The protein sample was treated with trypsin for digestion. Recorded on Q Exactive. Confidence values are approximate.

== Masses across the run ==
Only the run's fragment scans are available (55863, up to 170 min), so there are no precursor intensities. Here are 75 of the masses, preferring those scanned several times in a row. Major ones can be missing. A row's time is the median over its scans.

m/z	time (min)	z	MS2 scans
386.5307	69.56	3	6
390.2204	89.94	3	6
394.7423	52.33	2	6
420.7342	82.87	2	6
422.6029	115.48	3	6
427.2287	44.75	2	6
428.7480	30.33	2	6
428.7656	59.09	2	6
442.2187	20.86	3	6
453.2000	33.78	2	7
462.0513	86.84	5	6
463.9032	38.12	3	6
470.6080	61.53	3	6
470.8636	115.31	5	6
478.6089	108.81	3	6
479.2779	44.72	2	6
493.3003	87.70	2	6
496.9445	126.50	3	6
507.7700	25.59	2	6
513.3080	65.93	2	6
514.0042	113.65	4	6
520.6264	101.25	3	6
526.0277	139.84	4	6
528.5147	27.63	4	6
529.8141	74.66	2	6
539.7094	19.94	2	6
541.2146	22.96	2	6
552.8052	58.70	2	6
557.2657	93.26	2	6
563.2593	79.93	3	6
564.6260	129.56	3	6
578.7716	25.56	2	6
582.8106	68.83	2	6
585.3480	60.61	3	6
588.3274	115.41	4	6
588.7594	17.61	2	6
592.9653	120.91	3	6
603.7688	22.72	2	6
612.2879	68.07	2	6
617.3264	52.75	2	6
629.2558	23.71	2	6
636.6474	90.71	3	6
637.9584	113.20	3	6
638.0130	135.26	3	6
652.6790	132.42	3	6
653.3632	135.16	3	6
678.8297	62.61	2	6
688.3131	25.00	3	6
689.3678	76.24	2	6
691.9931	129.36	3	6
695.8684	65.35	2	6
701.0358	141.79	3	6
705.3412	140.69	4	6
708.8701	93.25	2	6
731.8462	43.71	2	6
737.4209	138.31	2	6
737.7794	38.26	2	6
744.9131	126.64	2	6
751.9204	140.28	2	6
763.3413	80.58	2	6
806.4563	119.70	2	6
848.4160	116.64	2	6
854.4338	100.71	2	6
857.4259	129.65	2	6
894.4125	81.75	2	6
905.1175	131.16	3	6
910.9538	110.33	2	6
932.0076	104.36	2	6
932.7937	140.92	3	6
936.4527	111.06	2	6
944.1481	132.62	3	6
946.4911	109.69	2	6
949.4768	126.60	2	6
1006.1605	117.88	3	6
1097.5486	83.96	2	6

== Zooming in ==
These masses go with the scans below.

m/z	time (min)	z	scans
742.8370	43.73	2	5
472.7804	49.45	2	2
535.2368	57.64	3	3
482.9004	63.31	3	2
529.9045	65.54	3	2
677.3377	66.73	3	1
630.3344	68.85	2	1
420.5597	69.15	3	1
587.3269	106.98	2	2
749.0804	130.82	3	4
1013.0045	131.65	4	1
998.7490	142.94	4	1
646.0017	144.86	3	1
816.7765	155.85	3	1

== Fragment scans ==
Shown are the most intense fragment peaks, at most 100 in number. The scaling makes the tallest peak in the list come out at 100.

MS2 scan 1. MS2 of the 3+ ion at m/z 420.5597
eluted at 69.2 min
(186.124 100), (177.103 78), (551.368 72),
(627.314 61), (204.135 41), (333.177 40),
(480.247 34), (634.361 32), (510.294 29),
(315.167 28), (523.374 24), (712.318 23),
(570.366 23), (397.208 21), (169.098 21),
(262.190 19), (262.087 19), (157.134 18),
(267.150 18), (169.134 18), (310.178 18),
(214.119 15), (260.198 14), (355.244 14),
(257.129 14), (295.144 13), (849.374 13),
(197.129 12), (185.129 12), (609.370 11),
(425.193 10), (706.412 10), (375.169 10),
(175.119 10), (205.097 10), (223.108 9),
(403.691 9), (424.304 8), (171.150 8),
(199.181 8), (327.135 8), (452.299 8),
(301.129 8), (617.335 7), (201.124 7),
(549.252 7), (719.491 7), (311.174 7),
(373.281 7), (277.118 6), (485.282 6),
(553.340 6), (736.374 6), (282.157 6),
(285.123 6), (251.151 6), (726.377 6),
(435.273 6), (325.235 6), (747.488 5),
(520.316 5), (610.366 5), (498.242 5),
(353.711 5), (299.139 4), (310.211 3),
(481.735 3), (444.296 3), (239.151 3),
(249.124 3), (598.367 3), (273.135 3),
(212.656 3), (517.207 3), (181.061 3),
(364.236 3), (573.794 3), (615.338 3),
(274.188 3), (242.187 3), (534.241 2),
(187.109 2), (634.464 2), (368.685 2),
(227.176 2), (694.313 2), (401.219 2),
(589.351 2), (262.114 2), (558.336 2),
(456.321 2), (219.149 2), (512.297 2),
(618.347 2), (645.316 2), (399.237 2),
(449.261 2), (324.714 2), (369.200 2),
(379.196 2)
Candidate: IALLHYTDGEK
Probability: 80%
Also possible: IALLHYTDEGK, probability 10%
These differ by one swap of neighbours.
Labelled peaks for the first candidate:
mz,ion
157.134,a2
185.129,b2
315.167,y3-H2O
333.177,y3
425.193,y7++
481.735,y8++
549.252,y5
573.794,y10++
694.313,y6-H2O
712.318,y6
849.374,y7

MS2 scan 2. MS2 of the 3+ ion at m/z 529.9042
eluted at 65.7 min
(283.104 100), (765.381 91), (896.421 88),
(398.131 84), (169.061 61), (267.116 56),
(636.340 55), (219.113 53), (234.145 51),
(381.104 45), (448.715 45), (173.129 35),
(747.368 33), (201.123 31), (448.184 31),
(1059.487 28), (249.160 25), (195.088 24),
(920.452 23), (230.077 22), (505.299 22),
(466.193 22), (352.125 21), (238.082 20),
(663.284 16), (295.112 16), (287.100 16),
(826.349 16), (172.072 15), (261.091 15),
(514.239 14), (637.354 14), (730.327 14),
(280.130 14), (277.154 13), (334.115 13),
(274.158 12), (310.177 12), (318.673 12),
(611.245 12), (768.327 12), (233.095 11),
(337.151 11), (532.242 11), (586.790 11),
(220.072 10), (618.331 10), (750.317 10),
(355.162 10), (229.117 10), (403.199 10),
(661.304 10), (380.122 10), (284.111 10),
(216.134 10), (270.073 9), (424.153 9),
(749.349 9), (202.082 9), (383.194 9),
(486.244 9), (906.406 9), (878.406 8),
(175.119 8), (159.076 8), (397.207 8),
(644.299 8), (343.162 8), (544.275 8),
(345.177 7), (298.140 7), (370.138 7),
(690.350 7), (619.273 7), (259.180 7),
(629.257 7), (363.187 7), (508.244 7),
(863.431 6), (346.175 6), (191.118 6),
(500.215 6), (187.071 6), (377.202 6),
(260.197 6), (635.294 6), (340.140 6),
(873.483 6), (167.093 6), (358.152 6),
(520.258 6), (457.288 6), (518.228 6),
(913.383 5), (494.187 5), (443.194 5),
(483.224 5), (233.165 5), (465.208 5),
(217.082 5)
Candidate: EGNDLYMEMK(me)ESK
Probability: 80%
Also possible: EGNDLYMEMKE(me)SK, probability 10%
The doubt is over which residue is modified.
Labelled peaks for the first candidate:
mz,ion
159.076,a2
169.061,b2-H2O
172.072,GN internal
187.071,b2
201.123,DL-CO internal
202.082,ND-CO internal
216.134,y2-H2O
217.082,ES internal
229.117,DL internal
230.077,ND internal
233.095,ME-CO internal
234.145,y2
249.160,LY-CO internal
261.091,ME internal
267.116,YM-CO internal
274.158,MK(me) internal
277.154,LY internal
283.104,b3-H2O
287.100,GND internal
295.112,YM internal
318.673,y5++
343.162,NDL internal
345.177,y3-H2O
363.187,y3
383.194,y6++
398.131,b4-H2O
403.199,EMK(me) internal
424.153,YME internal
448.715,y7++
505.299,y4
532.242,EMK(me)E internal
586.790,y9++
618.331,y5-H2O
635.294,y10-H2O++
636.340,y5
644.299,y10++
747.368,y6-H2O
765.381,y6
878.406,y7-H2O
896.421,y7
1059.487,y8

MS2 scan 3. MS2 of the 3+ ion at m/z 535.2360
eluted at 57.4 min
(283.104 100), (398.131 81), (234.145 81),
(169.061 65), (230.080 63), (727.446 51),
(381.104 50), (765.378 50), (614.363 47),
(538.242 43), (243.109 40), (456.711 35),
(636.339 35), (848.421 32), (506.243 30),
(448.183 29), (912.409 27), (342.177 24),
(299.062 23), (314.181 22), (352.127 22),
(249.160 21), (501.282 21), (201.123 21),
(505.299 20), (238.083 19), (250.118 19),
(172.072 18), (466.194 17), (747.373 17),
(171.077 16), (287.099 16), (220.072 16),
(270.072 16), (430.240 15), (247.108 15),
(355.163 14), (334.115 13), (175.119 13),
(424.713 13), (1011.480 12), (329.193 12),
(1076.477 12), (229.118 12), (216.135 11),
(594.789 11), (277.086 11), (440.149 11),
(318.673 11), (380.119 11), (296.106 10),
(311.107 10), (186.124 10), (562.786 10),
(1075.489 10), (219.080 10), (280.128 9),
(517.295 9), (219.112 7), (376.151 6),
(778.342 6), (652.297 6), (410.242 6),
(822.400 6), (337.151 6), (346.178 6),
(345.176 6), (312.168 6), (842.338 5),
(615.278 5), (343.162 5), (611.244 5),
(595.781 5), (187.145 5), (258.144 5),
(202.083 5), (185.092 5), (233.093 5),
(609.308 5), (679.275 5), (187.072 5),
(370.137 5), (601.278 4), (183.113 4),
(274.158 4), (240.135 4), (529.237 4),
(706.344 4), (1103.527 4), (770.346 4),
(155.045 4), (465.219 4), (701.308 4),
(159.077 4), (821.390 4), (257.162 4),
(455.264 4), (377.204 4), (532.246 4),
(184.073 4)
Candidate: EGNDLYM(ox)EMKE(me)SK
Probability: 50%
Also possible: EGNDLYM(ox)EMK(me)ESK, probability 40%
The doubt is over which residue is modified.
Labelled peaks for the first candidate:
mz,ion
159.077,a2
169.061,b2-H2O
187.072,b2
216.135,y2-H2O
234.145,y2
283.104,b3-H2O
287.099,GND internal
318.673,y5++
343.162,NDL internal
377.204,y3
398.131,b4-H2O
424.713,y7-CH4SO++
440.149,YM(ox)E internal
456.711,y7++
505.299,y4
506.243,y8-CH4SO++
529.237,prec-H2O+++
532.246,EMKE(me) internal
538.242,y8++
562.786,y9-CH4SO++
594.789,y9++
636.339,y5
652.297,y10++
747.373,y6-H2O
765.378,y6
848.421,y7-CH4SO
912.409,y7
1011.480,y8-CH4SO
1075.489,y8

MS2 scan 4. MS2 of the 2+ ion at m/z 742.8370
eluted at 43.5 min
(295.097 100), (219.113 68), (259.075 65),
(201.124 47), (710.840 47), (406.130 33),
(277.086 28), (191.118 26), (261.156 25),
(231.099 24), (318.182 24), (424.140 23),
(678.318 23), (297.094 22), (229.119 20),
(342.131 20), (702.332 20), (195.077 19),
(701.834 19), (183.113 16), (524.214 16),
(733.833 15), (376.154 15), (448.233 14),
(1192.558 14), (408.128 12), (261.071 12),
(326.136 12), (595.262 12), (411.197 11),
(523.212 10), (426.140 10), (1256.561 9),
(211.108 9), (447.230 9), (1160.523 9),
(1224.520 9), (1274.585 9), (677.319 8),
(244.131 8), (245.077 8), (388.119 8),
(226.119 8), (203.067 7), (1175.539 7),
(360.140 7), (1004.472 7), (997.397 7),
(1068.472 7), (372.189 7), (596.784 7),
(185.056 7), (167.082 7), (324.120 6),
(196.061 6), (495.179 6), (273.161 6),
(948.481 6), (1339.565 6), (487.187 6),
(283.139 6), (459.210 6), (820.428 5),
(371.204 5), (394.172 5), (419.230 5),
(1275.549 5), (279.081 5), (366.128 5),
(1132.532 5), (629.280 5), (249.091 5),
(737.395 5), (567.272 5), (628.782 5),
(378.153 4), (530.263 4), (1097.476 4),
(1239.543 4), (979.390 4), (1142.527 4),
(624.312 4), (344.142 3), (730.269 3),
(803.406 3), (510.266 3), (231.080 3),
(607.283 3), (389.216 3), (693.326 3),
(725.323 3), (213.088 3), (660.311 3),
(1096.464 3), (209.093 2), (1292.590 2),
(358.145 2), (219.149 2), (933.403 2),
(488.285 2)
Candidate: none found

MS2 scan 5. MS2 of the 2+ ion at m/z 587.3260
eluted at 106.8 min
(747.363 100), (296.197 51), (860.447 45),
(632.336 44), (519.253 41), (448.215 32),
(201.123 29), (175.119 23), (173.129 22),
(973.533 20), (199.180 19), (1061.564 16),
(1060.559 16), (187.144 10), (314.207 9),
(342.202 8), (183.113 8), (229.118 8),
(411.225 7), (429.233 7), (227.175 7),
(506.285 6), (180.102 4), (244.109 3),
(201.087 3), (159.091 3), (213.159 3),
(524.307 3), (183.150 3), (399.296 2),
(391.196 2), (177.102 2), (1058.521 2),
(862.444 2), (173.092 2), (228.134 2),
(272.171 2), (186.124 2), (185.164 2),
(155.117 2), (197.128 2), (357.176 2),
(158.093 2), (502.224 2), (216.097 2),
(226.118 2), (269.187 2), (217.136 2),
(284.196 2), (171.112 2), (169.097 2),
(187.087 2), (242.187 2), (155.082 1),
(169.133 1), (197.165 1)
Candidate: LSLIDLAGSER
Probability: 99%
Labelled peaks:
mz,ion
158.093,y1-NH3
173.129,a2
175.119,y1
183.113,b2-H2O
199.180,LI-CO internal
201.123,b2
216.097,AGS internal
227.175,LI internal
229.118,ID internal
296.197,b3-H2O
314.207,b3
342.202,LID internal
357.176,DLAG internal
391.196,y3
429.233,SLID internal
448.215,y4
502.224,y5-NH3
519.253,y5
524.307,b5-H2O
632.336,y6
747.363,y7
860.447,y8
973.533,y9
1060.559,y10
1061.564,y10 isotope

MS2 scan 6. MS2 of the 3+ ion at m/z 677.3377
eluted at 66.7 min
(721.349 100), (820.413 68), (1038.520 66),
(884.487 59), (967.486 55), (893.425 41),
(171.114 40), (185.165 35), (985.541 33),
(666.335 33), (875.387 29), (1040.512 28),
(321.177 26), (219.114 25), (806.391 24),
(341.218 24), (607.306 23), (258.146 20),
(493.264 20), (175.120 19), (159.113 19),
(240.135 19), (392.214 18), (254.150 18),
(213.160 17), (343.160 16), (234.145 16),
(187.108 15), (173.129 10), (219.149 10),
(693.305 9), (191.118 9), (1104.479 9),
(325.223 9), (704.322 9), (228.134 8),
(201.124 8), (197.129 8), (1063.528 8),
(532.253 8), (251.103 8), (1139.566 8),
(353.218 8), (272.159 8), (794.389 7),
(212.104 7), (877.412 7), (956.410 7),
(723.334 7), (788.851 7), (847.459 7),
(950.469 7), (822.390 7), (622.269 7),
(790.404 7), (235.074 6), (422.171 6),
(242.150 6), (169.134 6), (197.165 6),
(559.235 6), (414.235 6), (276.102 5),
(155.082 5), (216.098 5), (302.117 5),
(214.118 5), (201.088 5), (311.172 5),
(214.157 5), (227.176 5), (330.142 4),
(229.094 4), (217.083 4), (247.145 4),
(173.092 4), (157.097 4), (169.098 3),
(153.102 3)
Candidate: VSIM(ox)KAC(cam)SVAFVNNTASSK
Probability: 99%
Labelled peaks:
mz,ion
155.082,TA-H2O internal
159.113,a2
169.098,b2-H2O
171.114,VA internal
173.092,TA internal
173.129,SI-CO internal
187.108,b2
191.118,AF-CO internal
201.124,SI internal
214.118,VN internal
216.098,NT internal
219.114,AF internal
219.149,FV-CO internal
229.094,NN internal
234.145,y2
240.135,SVA-H2O internal
247.145,FV internal
258.146,SVA internal
321.177,y3
330.142,NNT internal
392.214,y4
493.264,y5
607.306,y6
704.322,y7-NH3
721.349,y7
806.391,b7
820.413,y8
893.425,b8
950.469,y9-NH3
967.486,y9
1038.520,y10
1063.528,b10

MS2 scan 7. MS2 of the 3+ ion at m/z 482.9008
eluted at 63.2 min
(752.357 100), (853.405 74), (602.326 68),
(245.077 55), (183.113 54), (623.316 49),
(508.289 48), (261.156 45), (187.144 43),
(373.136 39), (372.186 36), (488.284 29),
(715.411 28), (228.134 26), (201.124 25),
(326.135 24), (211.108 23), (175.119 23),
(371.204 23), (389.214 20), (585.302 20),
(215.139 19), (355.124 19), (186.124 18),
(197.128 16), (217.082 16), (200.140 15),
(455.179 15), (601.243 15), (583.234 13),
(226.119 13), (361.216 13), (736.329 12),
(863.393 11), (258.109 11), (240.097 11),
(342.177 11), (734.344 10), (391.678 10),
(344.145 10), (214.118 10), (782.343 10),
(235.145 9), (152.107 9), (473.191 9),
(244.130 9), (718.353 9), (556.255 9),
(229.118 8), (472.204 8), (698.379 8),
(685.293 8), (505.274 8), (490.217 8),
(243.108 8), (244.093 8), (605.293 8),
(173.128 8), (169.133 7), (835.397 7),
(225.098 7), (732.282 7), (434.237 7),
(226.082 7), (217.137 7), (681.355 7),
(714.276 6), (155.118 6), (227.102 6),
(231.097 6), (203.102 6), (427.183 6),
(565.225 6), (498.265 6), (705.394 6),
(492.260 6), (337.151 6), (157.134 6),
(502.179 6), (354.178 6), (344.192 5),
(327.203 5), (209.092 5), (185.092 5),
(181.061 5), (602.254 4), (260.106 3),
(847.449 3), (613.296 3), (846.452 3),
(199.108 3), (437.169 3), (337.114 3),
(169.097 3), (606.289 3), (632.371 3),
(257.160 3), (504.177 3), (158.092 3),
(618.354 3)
Candidate: EVDEQMLNVQNK
Probability: 75%
Also possible: EVDEQMINVQNK, probability 25%
Leucine and isoleucine cannot be told apart here.
Labelled peaks for the first candidate:
mz,ion
201.124,a2
211.108,b2-H2O
229.118,b2
244.130,y2-NH3
261.156,y2
326.135,b3-H2O
327.203,LNV internal
342.177,NVQ internal
344.145,b3
355.124,DEQ-H2O internal
371.204,y3-H2O
372.186,y3-NH3
373.136,DEQ internal
389.214,y3
455.179,b4-H2O
472.204,VDEQ internal
473.191,b4
488.284,y4
504.177,DEQM internal
583.234,b5-H2O
585.302,y5-NH3
601.243,b5
602.326,y5
698.379,y6-NH3
714.276,b6-H2O
715.411,y6
732.282,b6
846.452,y7
847.449,y7 isotope

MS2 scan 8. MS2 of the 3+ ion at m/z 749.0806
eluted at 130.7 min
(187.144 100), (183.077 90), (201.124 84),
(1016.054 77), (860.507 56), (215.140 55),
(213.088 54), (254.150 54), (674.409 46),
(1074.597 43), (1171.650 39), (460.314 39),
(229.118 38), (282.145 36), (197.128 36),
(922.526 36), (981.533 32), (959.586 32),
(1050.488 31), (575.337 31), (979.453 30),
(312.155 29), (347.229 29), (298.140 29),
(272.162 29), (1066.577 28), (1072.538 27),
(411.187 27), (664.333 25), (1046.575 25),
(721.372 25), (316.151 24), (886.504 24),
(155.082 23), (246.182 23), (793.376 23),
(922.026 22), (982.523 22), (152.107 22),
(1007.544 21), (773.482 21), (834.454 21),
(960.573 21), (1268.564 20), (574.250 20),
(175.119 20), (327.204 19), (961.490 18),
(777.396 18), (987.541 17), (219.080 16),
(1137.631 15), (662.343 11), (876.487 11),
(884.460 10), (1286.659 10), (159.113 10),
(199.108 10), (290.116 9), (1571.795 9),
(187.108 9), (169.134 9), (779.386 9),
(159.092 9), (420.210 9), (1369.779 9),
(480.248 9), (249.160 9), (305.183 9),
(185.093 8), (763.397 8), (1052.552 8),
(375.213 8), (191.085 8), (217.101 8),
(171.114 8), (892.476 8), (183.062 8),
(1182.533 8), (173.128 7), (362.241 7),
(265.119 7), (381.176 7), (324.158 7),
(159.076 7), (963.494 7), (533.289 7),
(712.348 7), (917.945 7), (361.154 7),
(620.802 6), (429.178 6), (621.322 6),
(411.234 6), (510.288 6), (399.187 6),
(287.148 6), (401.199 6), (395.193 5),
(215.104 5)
Candidate: LTGMAFRVPTPDVSVVDLTVK
Probability: 99%
Labelled peaks:
mz,ion
159.076,TG internal
159.113,VS-CO internal
171.114,PT-CO internal
173.128,TV-CO internal
185.093,PD-CO internal
187.108,VS internal
187.144,a2
197.128,b2-H2O
199.108,PT internal
201.124,TV internal
213.088,PD internal
215.104,DV internal
215.140,b2
229.118,DL internal
246.182,y2
254.150,b3-H2O
272.162,b3
290.116,TGM internal
312.155,PDV internal
347.229,y3
361.154,TGMA internal
375.213,AFR internal
399.187,PDVS internal
411.187,PTPD internal
460.314,y4
575.337,y5
674.409,y6
773.482,y7
777.396,b7
860.507,y8
876.487,b8
884.460,b17-H2O++
886.504,y16++
922.026,y17++
922.526,y17++ isotope
959.586,y9
987.541,y18++
1007.544,y19-NH3++
1016.054,y19++
1066.577,y20++
1074.597,b10
1171.650,b11
1286.659,b12
1369.779,y13

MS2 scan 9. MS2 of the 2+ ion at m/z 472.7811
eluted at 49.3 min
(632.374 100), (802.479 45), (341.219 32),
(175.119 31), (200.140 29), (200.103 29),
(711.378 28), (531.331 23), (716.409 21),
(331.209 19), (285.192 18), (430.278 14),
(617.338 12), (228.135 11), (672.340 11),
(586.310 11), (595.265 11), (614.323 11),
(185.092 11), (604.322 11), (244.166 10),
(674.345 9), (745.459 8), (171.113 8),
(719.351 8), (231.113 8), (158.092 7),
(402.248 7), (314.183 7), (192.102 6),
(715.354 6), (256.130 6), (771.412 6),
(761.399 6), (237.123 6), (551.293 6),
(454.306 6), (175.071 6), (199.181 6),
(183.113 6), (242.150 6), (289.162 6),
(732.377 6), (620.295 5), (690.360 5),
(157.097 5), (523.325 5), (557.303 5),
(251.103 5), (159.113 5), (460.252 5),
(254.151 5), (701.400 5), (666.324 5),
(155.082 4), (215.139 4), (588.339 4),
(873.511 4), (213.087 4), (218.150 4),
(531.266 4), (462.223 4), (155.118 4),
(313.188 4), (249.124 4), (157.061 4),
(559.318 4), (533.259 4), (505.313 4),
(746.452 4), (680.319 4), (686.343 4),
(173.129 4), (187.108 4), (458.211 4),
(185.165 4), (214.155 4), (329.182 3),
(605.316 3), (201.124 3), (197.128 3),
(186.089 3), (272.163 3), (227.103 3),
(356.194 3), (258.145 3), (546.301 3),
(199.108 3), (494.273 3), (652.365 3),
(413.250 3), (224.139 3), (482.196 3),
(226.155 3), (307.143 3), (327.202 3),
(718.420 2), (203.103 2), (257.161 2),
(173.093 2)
Candidate: AAGITTVGVR
Probability: 85%
Labelled peaks:
mz,ion
158.092,y1-NH3
175.119,y1
200.103,b3
242.150,AGI internal
254.151,GIT-H2O internal
257.161,y2-NH3
258.145,TVG internal
272.163,GIT internal
285.192,a4
313.188,b4
314.183,y3-NH3
331.209,y3
413.250,y4-NH3
430.278,y4
531.331,y5
632.374,y6
745.459,y7
802.479,y8
873.511,y9

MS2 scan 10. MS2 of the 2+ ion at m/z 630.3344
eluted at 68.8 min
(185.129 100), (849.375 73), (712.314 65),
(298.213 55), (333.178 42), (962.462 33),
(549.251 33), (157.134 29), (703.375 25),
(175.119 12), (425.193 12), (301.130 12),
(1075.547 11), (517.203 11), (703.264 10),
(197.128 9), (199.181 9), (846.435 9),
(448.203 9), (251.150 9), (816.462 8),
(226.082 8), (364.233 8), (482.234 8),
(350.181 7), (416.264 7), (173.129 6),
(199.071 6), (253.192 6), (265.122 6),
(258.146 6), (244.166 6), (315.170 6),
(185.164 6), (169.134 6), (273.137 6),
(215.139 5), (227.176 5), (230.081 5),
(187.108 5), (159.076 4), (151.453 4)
Candidate: IALLHYTDGEK
Probability: 99%
Labelled peaks:
mz,ion
157.134,a2
185.129,b2
199.181,LL-CO internal
227.176,LL internal
251.150,LH internal
258.146,y2-H2O
273.137,HY-CO internal
298.213,b3
301.130,HY internal
315.170,y3-H2O
333.178,y3
364.233,LLH internal
425.193,y7++
448.203,y4
517.203,HYTD internal
549.251,y5
712.314,y6
849.375,y7
962.462,y8
1075.547,y9

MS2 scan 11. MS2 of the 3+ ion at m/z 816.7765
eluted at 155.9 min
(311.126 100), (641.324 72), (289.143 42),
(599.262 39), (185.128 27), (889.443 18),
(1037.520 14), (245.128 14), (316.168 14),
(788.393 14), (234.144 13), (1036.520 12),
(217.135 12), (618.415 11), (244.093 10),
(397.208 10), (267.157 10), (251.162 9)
Candidate: no reliable match

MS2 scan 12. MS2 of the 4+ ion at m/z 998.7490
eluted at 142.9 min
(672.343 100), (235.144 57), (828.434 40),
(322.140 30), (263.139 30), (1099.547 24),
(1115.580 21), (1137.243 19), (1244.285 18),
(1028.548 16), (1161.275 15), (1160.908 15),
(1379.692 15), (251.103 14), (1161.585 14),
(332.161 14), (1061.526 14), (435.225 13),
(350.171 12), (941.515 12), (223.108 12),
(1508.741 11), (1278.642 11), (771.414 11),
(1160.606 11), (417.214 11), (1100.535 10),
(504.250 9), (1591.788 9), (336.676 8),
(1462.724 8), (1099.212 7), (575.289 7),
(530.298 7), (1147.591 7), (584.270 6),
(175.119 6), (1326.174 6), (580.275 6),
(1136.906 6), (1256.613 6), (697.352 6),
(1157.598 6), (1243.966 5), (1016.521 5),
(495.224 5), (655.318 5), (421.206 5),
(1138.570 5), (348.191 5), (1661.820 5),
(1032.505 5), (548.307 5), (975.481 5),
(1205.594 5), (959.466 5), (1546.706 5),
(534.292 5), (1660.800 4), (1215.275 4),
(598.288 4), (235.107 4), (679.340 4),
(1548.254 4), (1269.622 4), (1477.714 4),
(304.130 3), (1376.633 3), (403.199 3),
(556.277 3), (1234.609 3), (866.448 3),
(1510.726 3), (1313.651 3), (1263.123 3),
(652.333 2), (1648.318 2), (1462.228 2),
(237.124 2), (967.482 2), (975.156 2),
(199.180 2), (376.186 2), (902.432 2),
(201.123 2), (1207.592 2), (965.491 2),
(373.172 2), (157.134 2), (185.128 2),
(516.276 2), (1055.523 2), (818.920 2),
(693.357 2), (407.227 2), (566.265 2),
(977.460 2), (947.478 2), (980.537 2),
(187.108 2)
Candidate: YVSYALLSGDSSVLEDRCLNGLKETYSSLGVPASGNAR
Probability: 99%
Labelled peaks:
mz,ion
157.134,AL-CO internal
175.119,y1
185.128,AL internal
187.108,VS internal
201.123,LS internal
223.108,SY-CO internal
235.107,YA internal
235.144,a2
251.103,SY internal
263.139,b2
304.130,SYA-H2O internal
322.140,SYA internal
332.161,b3-H2O
336.676,y7++
348.191,YAL internal
350.171,b3
373.172,LSGD internal
421.206,VSYA internal
435.225,SYAL internal
495.224,b4-H2O
504.250,y5
556.277,a5
566.265,b5-H2O
575.289,y6
584.270,b5
655.318,y7-NH3
672.343,y7
679.340,b6-H2O
697.352,b6
771.414,y8
818.920,y16++
828.434,y9
866.448,y17-H2O++
941.515,y10
975.156,y28+++
1028.548,y11
1032.505,y30+++
1055.523,b29+++
1061.526,y31+++
1099.212,y32+++
1099.547,y32+++ isotope
1115.580,y12
1136.906,y33+++
1137.243,y33+++ isotope
1138.570,y22-NH3++
1243.966,y36+++
1278.642,y13
1379.692,y14
1462.228,y28++
1462.724,y28++ isotope
1508.741,y15
1510.726,y29-H2O++
1548.254,y30++
1591.788,y31++
1648.318,y32++
1660.800,b31++

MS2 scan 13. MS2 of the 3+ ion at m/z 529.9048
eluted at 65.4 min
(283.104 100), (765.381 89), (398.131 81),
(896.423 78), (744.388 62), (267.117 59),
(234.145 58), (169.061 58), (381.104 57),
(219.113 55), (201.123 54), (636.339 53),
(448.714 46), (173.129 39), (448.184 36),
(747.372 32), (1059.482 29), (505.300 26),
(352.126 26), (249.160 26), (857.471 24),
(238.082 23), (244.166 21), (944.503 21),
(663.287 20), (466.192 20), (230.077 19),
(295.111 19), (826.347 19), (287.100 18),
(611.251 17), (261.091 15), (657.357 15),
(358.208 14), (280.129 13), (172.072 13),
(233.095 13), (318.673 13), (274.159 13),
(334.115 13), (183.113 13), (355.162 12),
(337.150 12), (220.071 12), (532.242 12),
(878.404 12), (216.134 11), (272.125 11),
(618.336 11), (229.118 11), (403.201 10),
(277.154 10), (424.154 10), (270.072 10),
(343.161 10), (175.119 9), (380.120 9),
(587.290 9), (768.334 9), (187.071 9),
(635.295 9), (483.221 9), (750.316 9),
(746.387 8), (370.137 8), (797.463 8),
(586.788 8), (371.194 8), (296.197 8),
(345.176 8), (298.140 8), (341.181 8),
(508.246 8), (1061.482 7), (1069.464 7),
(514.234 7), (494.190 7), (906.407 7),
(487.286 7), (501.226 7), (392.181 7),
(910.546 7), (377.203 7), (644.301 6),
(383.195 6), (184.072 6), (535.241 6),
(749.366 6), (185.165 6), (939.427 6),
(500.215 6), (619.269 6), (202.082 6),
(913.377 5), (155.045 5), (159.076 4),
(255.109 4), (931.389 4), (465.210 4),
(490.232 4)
Candidate: EGNDLYMEMKE(me)SK
Probability: 55%
Also possible: EGNDLYMEMK(me)ESK, probability 30%
The doubt is over which residue is modified.
Labelled peaks for the first candidate:
mz,ion
159.076,a2
169.061,b2-H2O
172.072,GN internal
187.071,b2
201.123,DL-CO internal
202.082,ND-CO internal
216.134,y2-H2O
229.118,DL internal
230.077,ND internal
233.095,ME-CO internal
234.145,y2
249.160,LY-CO internal
261.091,ME internal
267.117,YM-CO internal
277.154,LY internal
283.104,b3-H2O
287.100,GND internal
295.111,YM internal
318.673,y5++
343.161,NDL internal
377.203,y3
383.195,y6++
392.181,DLY internal
398.131,b4-H2O
403.201,MKE(me) internal
424.154,YME internal
448.714,y7++
487.286,y4-H2O
490.232,MKE(me)S internal
505.300,y4
532.242,EMKE(me) internal
586.788,y9++
587.290,y9++ isotope
635.295,y10-H2O++
636.339,y5
644.301,y10++
747.372,y6-H2O
765.381,y6
878.404,y7-H2O
896.423,y7
1059.482,y8

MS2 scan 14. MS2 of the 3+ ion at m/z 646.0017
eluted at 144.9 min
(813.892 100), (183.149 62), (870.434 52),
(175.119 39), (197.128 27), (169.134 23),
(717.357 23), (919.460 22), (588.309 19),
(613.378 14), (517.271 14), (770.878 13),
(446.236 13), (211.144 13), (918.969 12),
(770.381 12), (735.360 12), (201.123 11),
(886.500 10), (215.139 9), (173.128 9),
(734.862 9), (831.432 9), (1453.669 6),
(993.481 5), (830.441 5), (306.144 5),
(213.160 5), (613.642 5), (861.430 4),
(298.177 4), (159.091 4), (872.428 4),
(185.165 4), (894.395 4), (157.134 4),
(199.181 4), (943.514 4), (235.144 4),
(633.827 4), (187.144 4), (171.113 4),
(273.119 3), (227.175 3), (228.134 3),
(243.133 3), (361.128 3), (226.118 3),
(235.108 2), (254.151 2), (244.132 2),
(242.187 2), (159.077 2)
Candidate: VPISASDVAMLLEAAGVDR plus a sodium ion in place of a proton (+21.982 Da), site not determined
Probability: 90%
Labelled peaks:
mz,ion
159.077,SA internal
169.134,a2
171.113,VA internal
173.128,IS-CO internal
175.119,y1
183.149,PI-CO internal
197.128,b2
199.181,LL-CO internal
201.123,IS internal
211.144,PI internal
215.139,LE-CO internal
227.175,LL internal
228.134,AGV internal
243.133,LE internal
273.119,y2-NH3
298.177,PIS internal
446.236,y4
517.271,y5
588.309,y6
717.357,y7
734.862,y14++
735.360,y14++ isotope
770.381,y15++
770.878,y15++ isotope
813.892,y16++
830.441,y8
861.430,y17-H2O++
870.434,y17++
918.969,y18++
943.514,y9
993.481,b10

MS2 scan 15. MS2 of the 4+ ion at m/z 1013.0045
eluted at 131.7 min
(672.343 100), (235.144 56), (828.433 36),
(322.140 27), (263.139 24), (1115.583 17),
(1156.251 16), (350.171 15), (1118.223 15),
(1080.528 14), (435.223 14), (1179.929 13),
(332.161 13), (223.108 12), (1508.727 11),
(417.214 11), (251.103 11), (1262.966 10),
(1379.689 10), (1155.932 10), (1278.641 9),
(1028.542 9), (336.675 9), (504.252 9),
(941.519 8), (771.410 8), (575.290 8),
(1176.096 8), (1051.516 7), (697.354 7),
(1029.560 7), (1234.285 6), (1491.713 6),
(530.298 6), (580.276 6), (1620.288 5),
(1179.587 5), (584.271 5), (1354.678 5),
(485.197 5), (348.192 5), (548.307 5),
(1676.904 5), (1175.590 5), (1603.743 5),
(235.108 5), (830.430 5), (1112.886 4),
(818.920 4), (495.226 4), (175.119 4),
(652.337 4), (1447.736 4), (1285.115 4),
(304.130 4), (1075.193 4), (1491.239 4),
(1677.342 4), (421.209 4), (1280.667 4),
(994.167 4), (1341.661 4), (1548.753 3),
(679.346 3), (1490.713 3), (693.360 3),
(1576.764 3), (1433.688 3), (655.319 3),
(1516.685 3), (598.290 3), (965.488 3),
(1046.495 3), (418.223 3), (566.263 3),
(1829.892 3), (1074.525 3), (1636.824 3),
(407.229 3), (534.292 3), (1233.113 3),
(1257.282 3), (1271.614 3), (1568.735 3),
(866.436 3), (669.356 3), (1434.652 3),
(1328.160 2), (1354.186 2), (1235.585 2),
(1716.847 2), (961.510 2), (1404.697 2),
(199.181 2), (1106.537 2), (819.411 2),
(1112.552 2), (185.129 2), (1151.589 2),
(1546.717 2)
Against scan 12, this peptide measures about 57.02 Da heavier. Shared peaks include that scan's y9, y10, y11, y12, y13, y14, y15 and y16++. Shifted by that mass, divided by the ion's charge: scan 12's b29+++ to 1074.525, y28+++ to 994.167, y30++ to 1576.764, y30+++ to 1051.516, y31++ to 1620.288.
Candidate: YVSYALLSGDSSVLEDRC(cam)LNGLKETYSSLGVPASGNAR
Probability: 99%
Labelled peaks:
mz,ion
175.119,y1
185.129,AL internal
223.108,SY-CO internal
235.108,YA internal
235.144,a2
251.103,SY internal
263.139,b2
304.130,SYA-H2O internal
322.140,SYA internal
332.161,b3-H2O
336.675,y7++
348.192,YAL internal
350.171,b3
417.214,y4
421.209,VSYA internal
435.223,SYAL internal
495.226,b4-H2O
504.252,y5
566.263,b5-H2O
575.290,y6
584.271,b5
655.319,y7-NH3
669.356,a6
672.343,y7
679.346,b6-H2O
697.354,b6
771.410,y8
818.920,y16++
828.433,y9
941.519,y10
994.167,y28+++
1028.542,y11
1051.516,y30+++
1074.525,b29+++
1080.528,y31+++
1115.583,y12
1118.223,y32+++
1155.932,y33+++
1175.590,y22++
1176.096,y22++ isotope
1179.587,y34+++
1179.929,y34+++ isotope
1233.113,y23++
1262.966,y36+++
1278.641,y13
1354.186,y25++
1354.678,y25++ isotope
1379.689,y14
1490.713,y15-H2O
1491.713,y15-NH3
1508.727,y15
1576.764,y30++
1620.288,y31++
1636.824,y16

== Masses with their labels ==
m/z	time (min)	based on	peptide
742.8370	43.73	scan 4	no label
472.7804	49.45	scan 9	AAGITTVGVR
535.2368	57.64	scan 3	EGNDLYM(ox)EMKE(me)SK (site uncertain)
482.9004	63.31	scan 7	EVDEQMLNVQNK (I or L uncertain)
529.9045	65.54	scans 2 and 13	EGNDLYMEMK(me)ESK (site uncertain)
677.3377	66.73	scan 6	VSIM(ox)KAC(cam)SVAFVNNTASSK
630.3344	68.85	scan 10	IALLHYTDGEK
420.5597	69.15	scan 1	IALLHYTDGEK (uncertain)
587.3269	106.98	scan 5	LSLIDLAGSER
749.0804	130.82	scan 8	LTGMAFRVPTPDVSVVDLTVK
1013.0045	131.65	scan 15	YVSYALLSGDSSVLEDRC(cam)LNGLKETYSSLGVPASGNAR
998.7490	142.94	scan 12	YVSYALLSGDSSVLEDRCLNGLKETYSSLGVPASGNAR
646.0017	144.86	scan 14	VPISASDVAMLLEAAGVDR, carrying a sodium ion in place of a proton (+21.982 Da) at an undetermined site
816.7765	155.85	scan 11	no label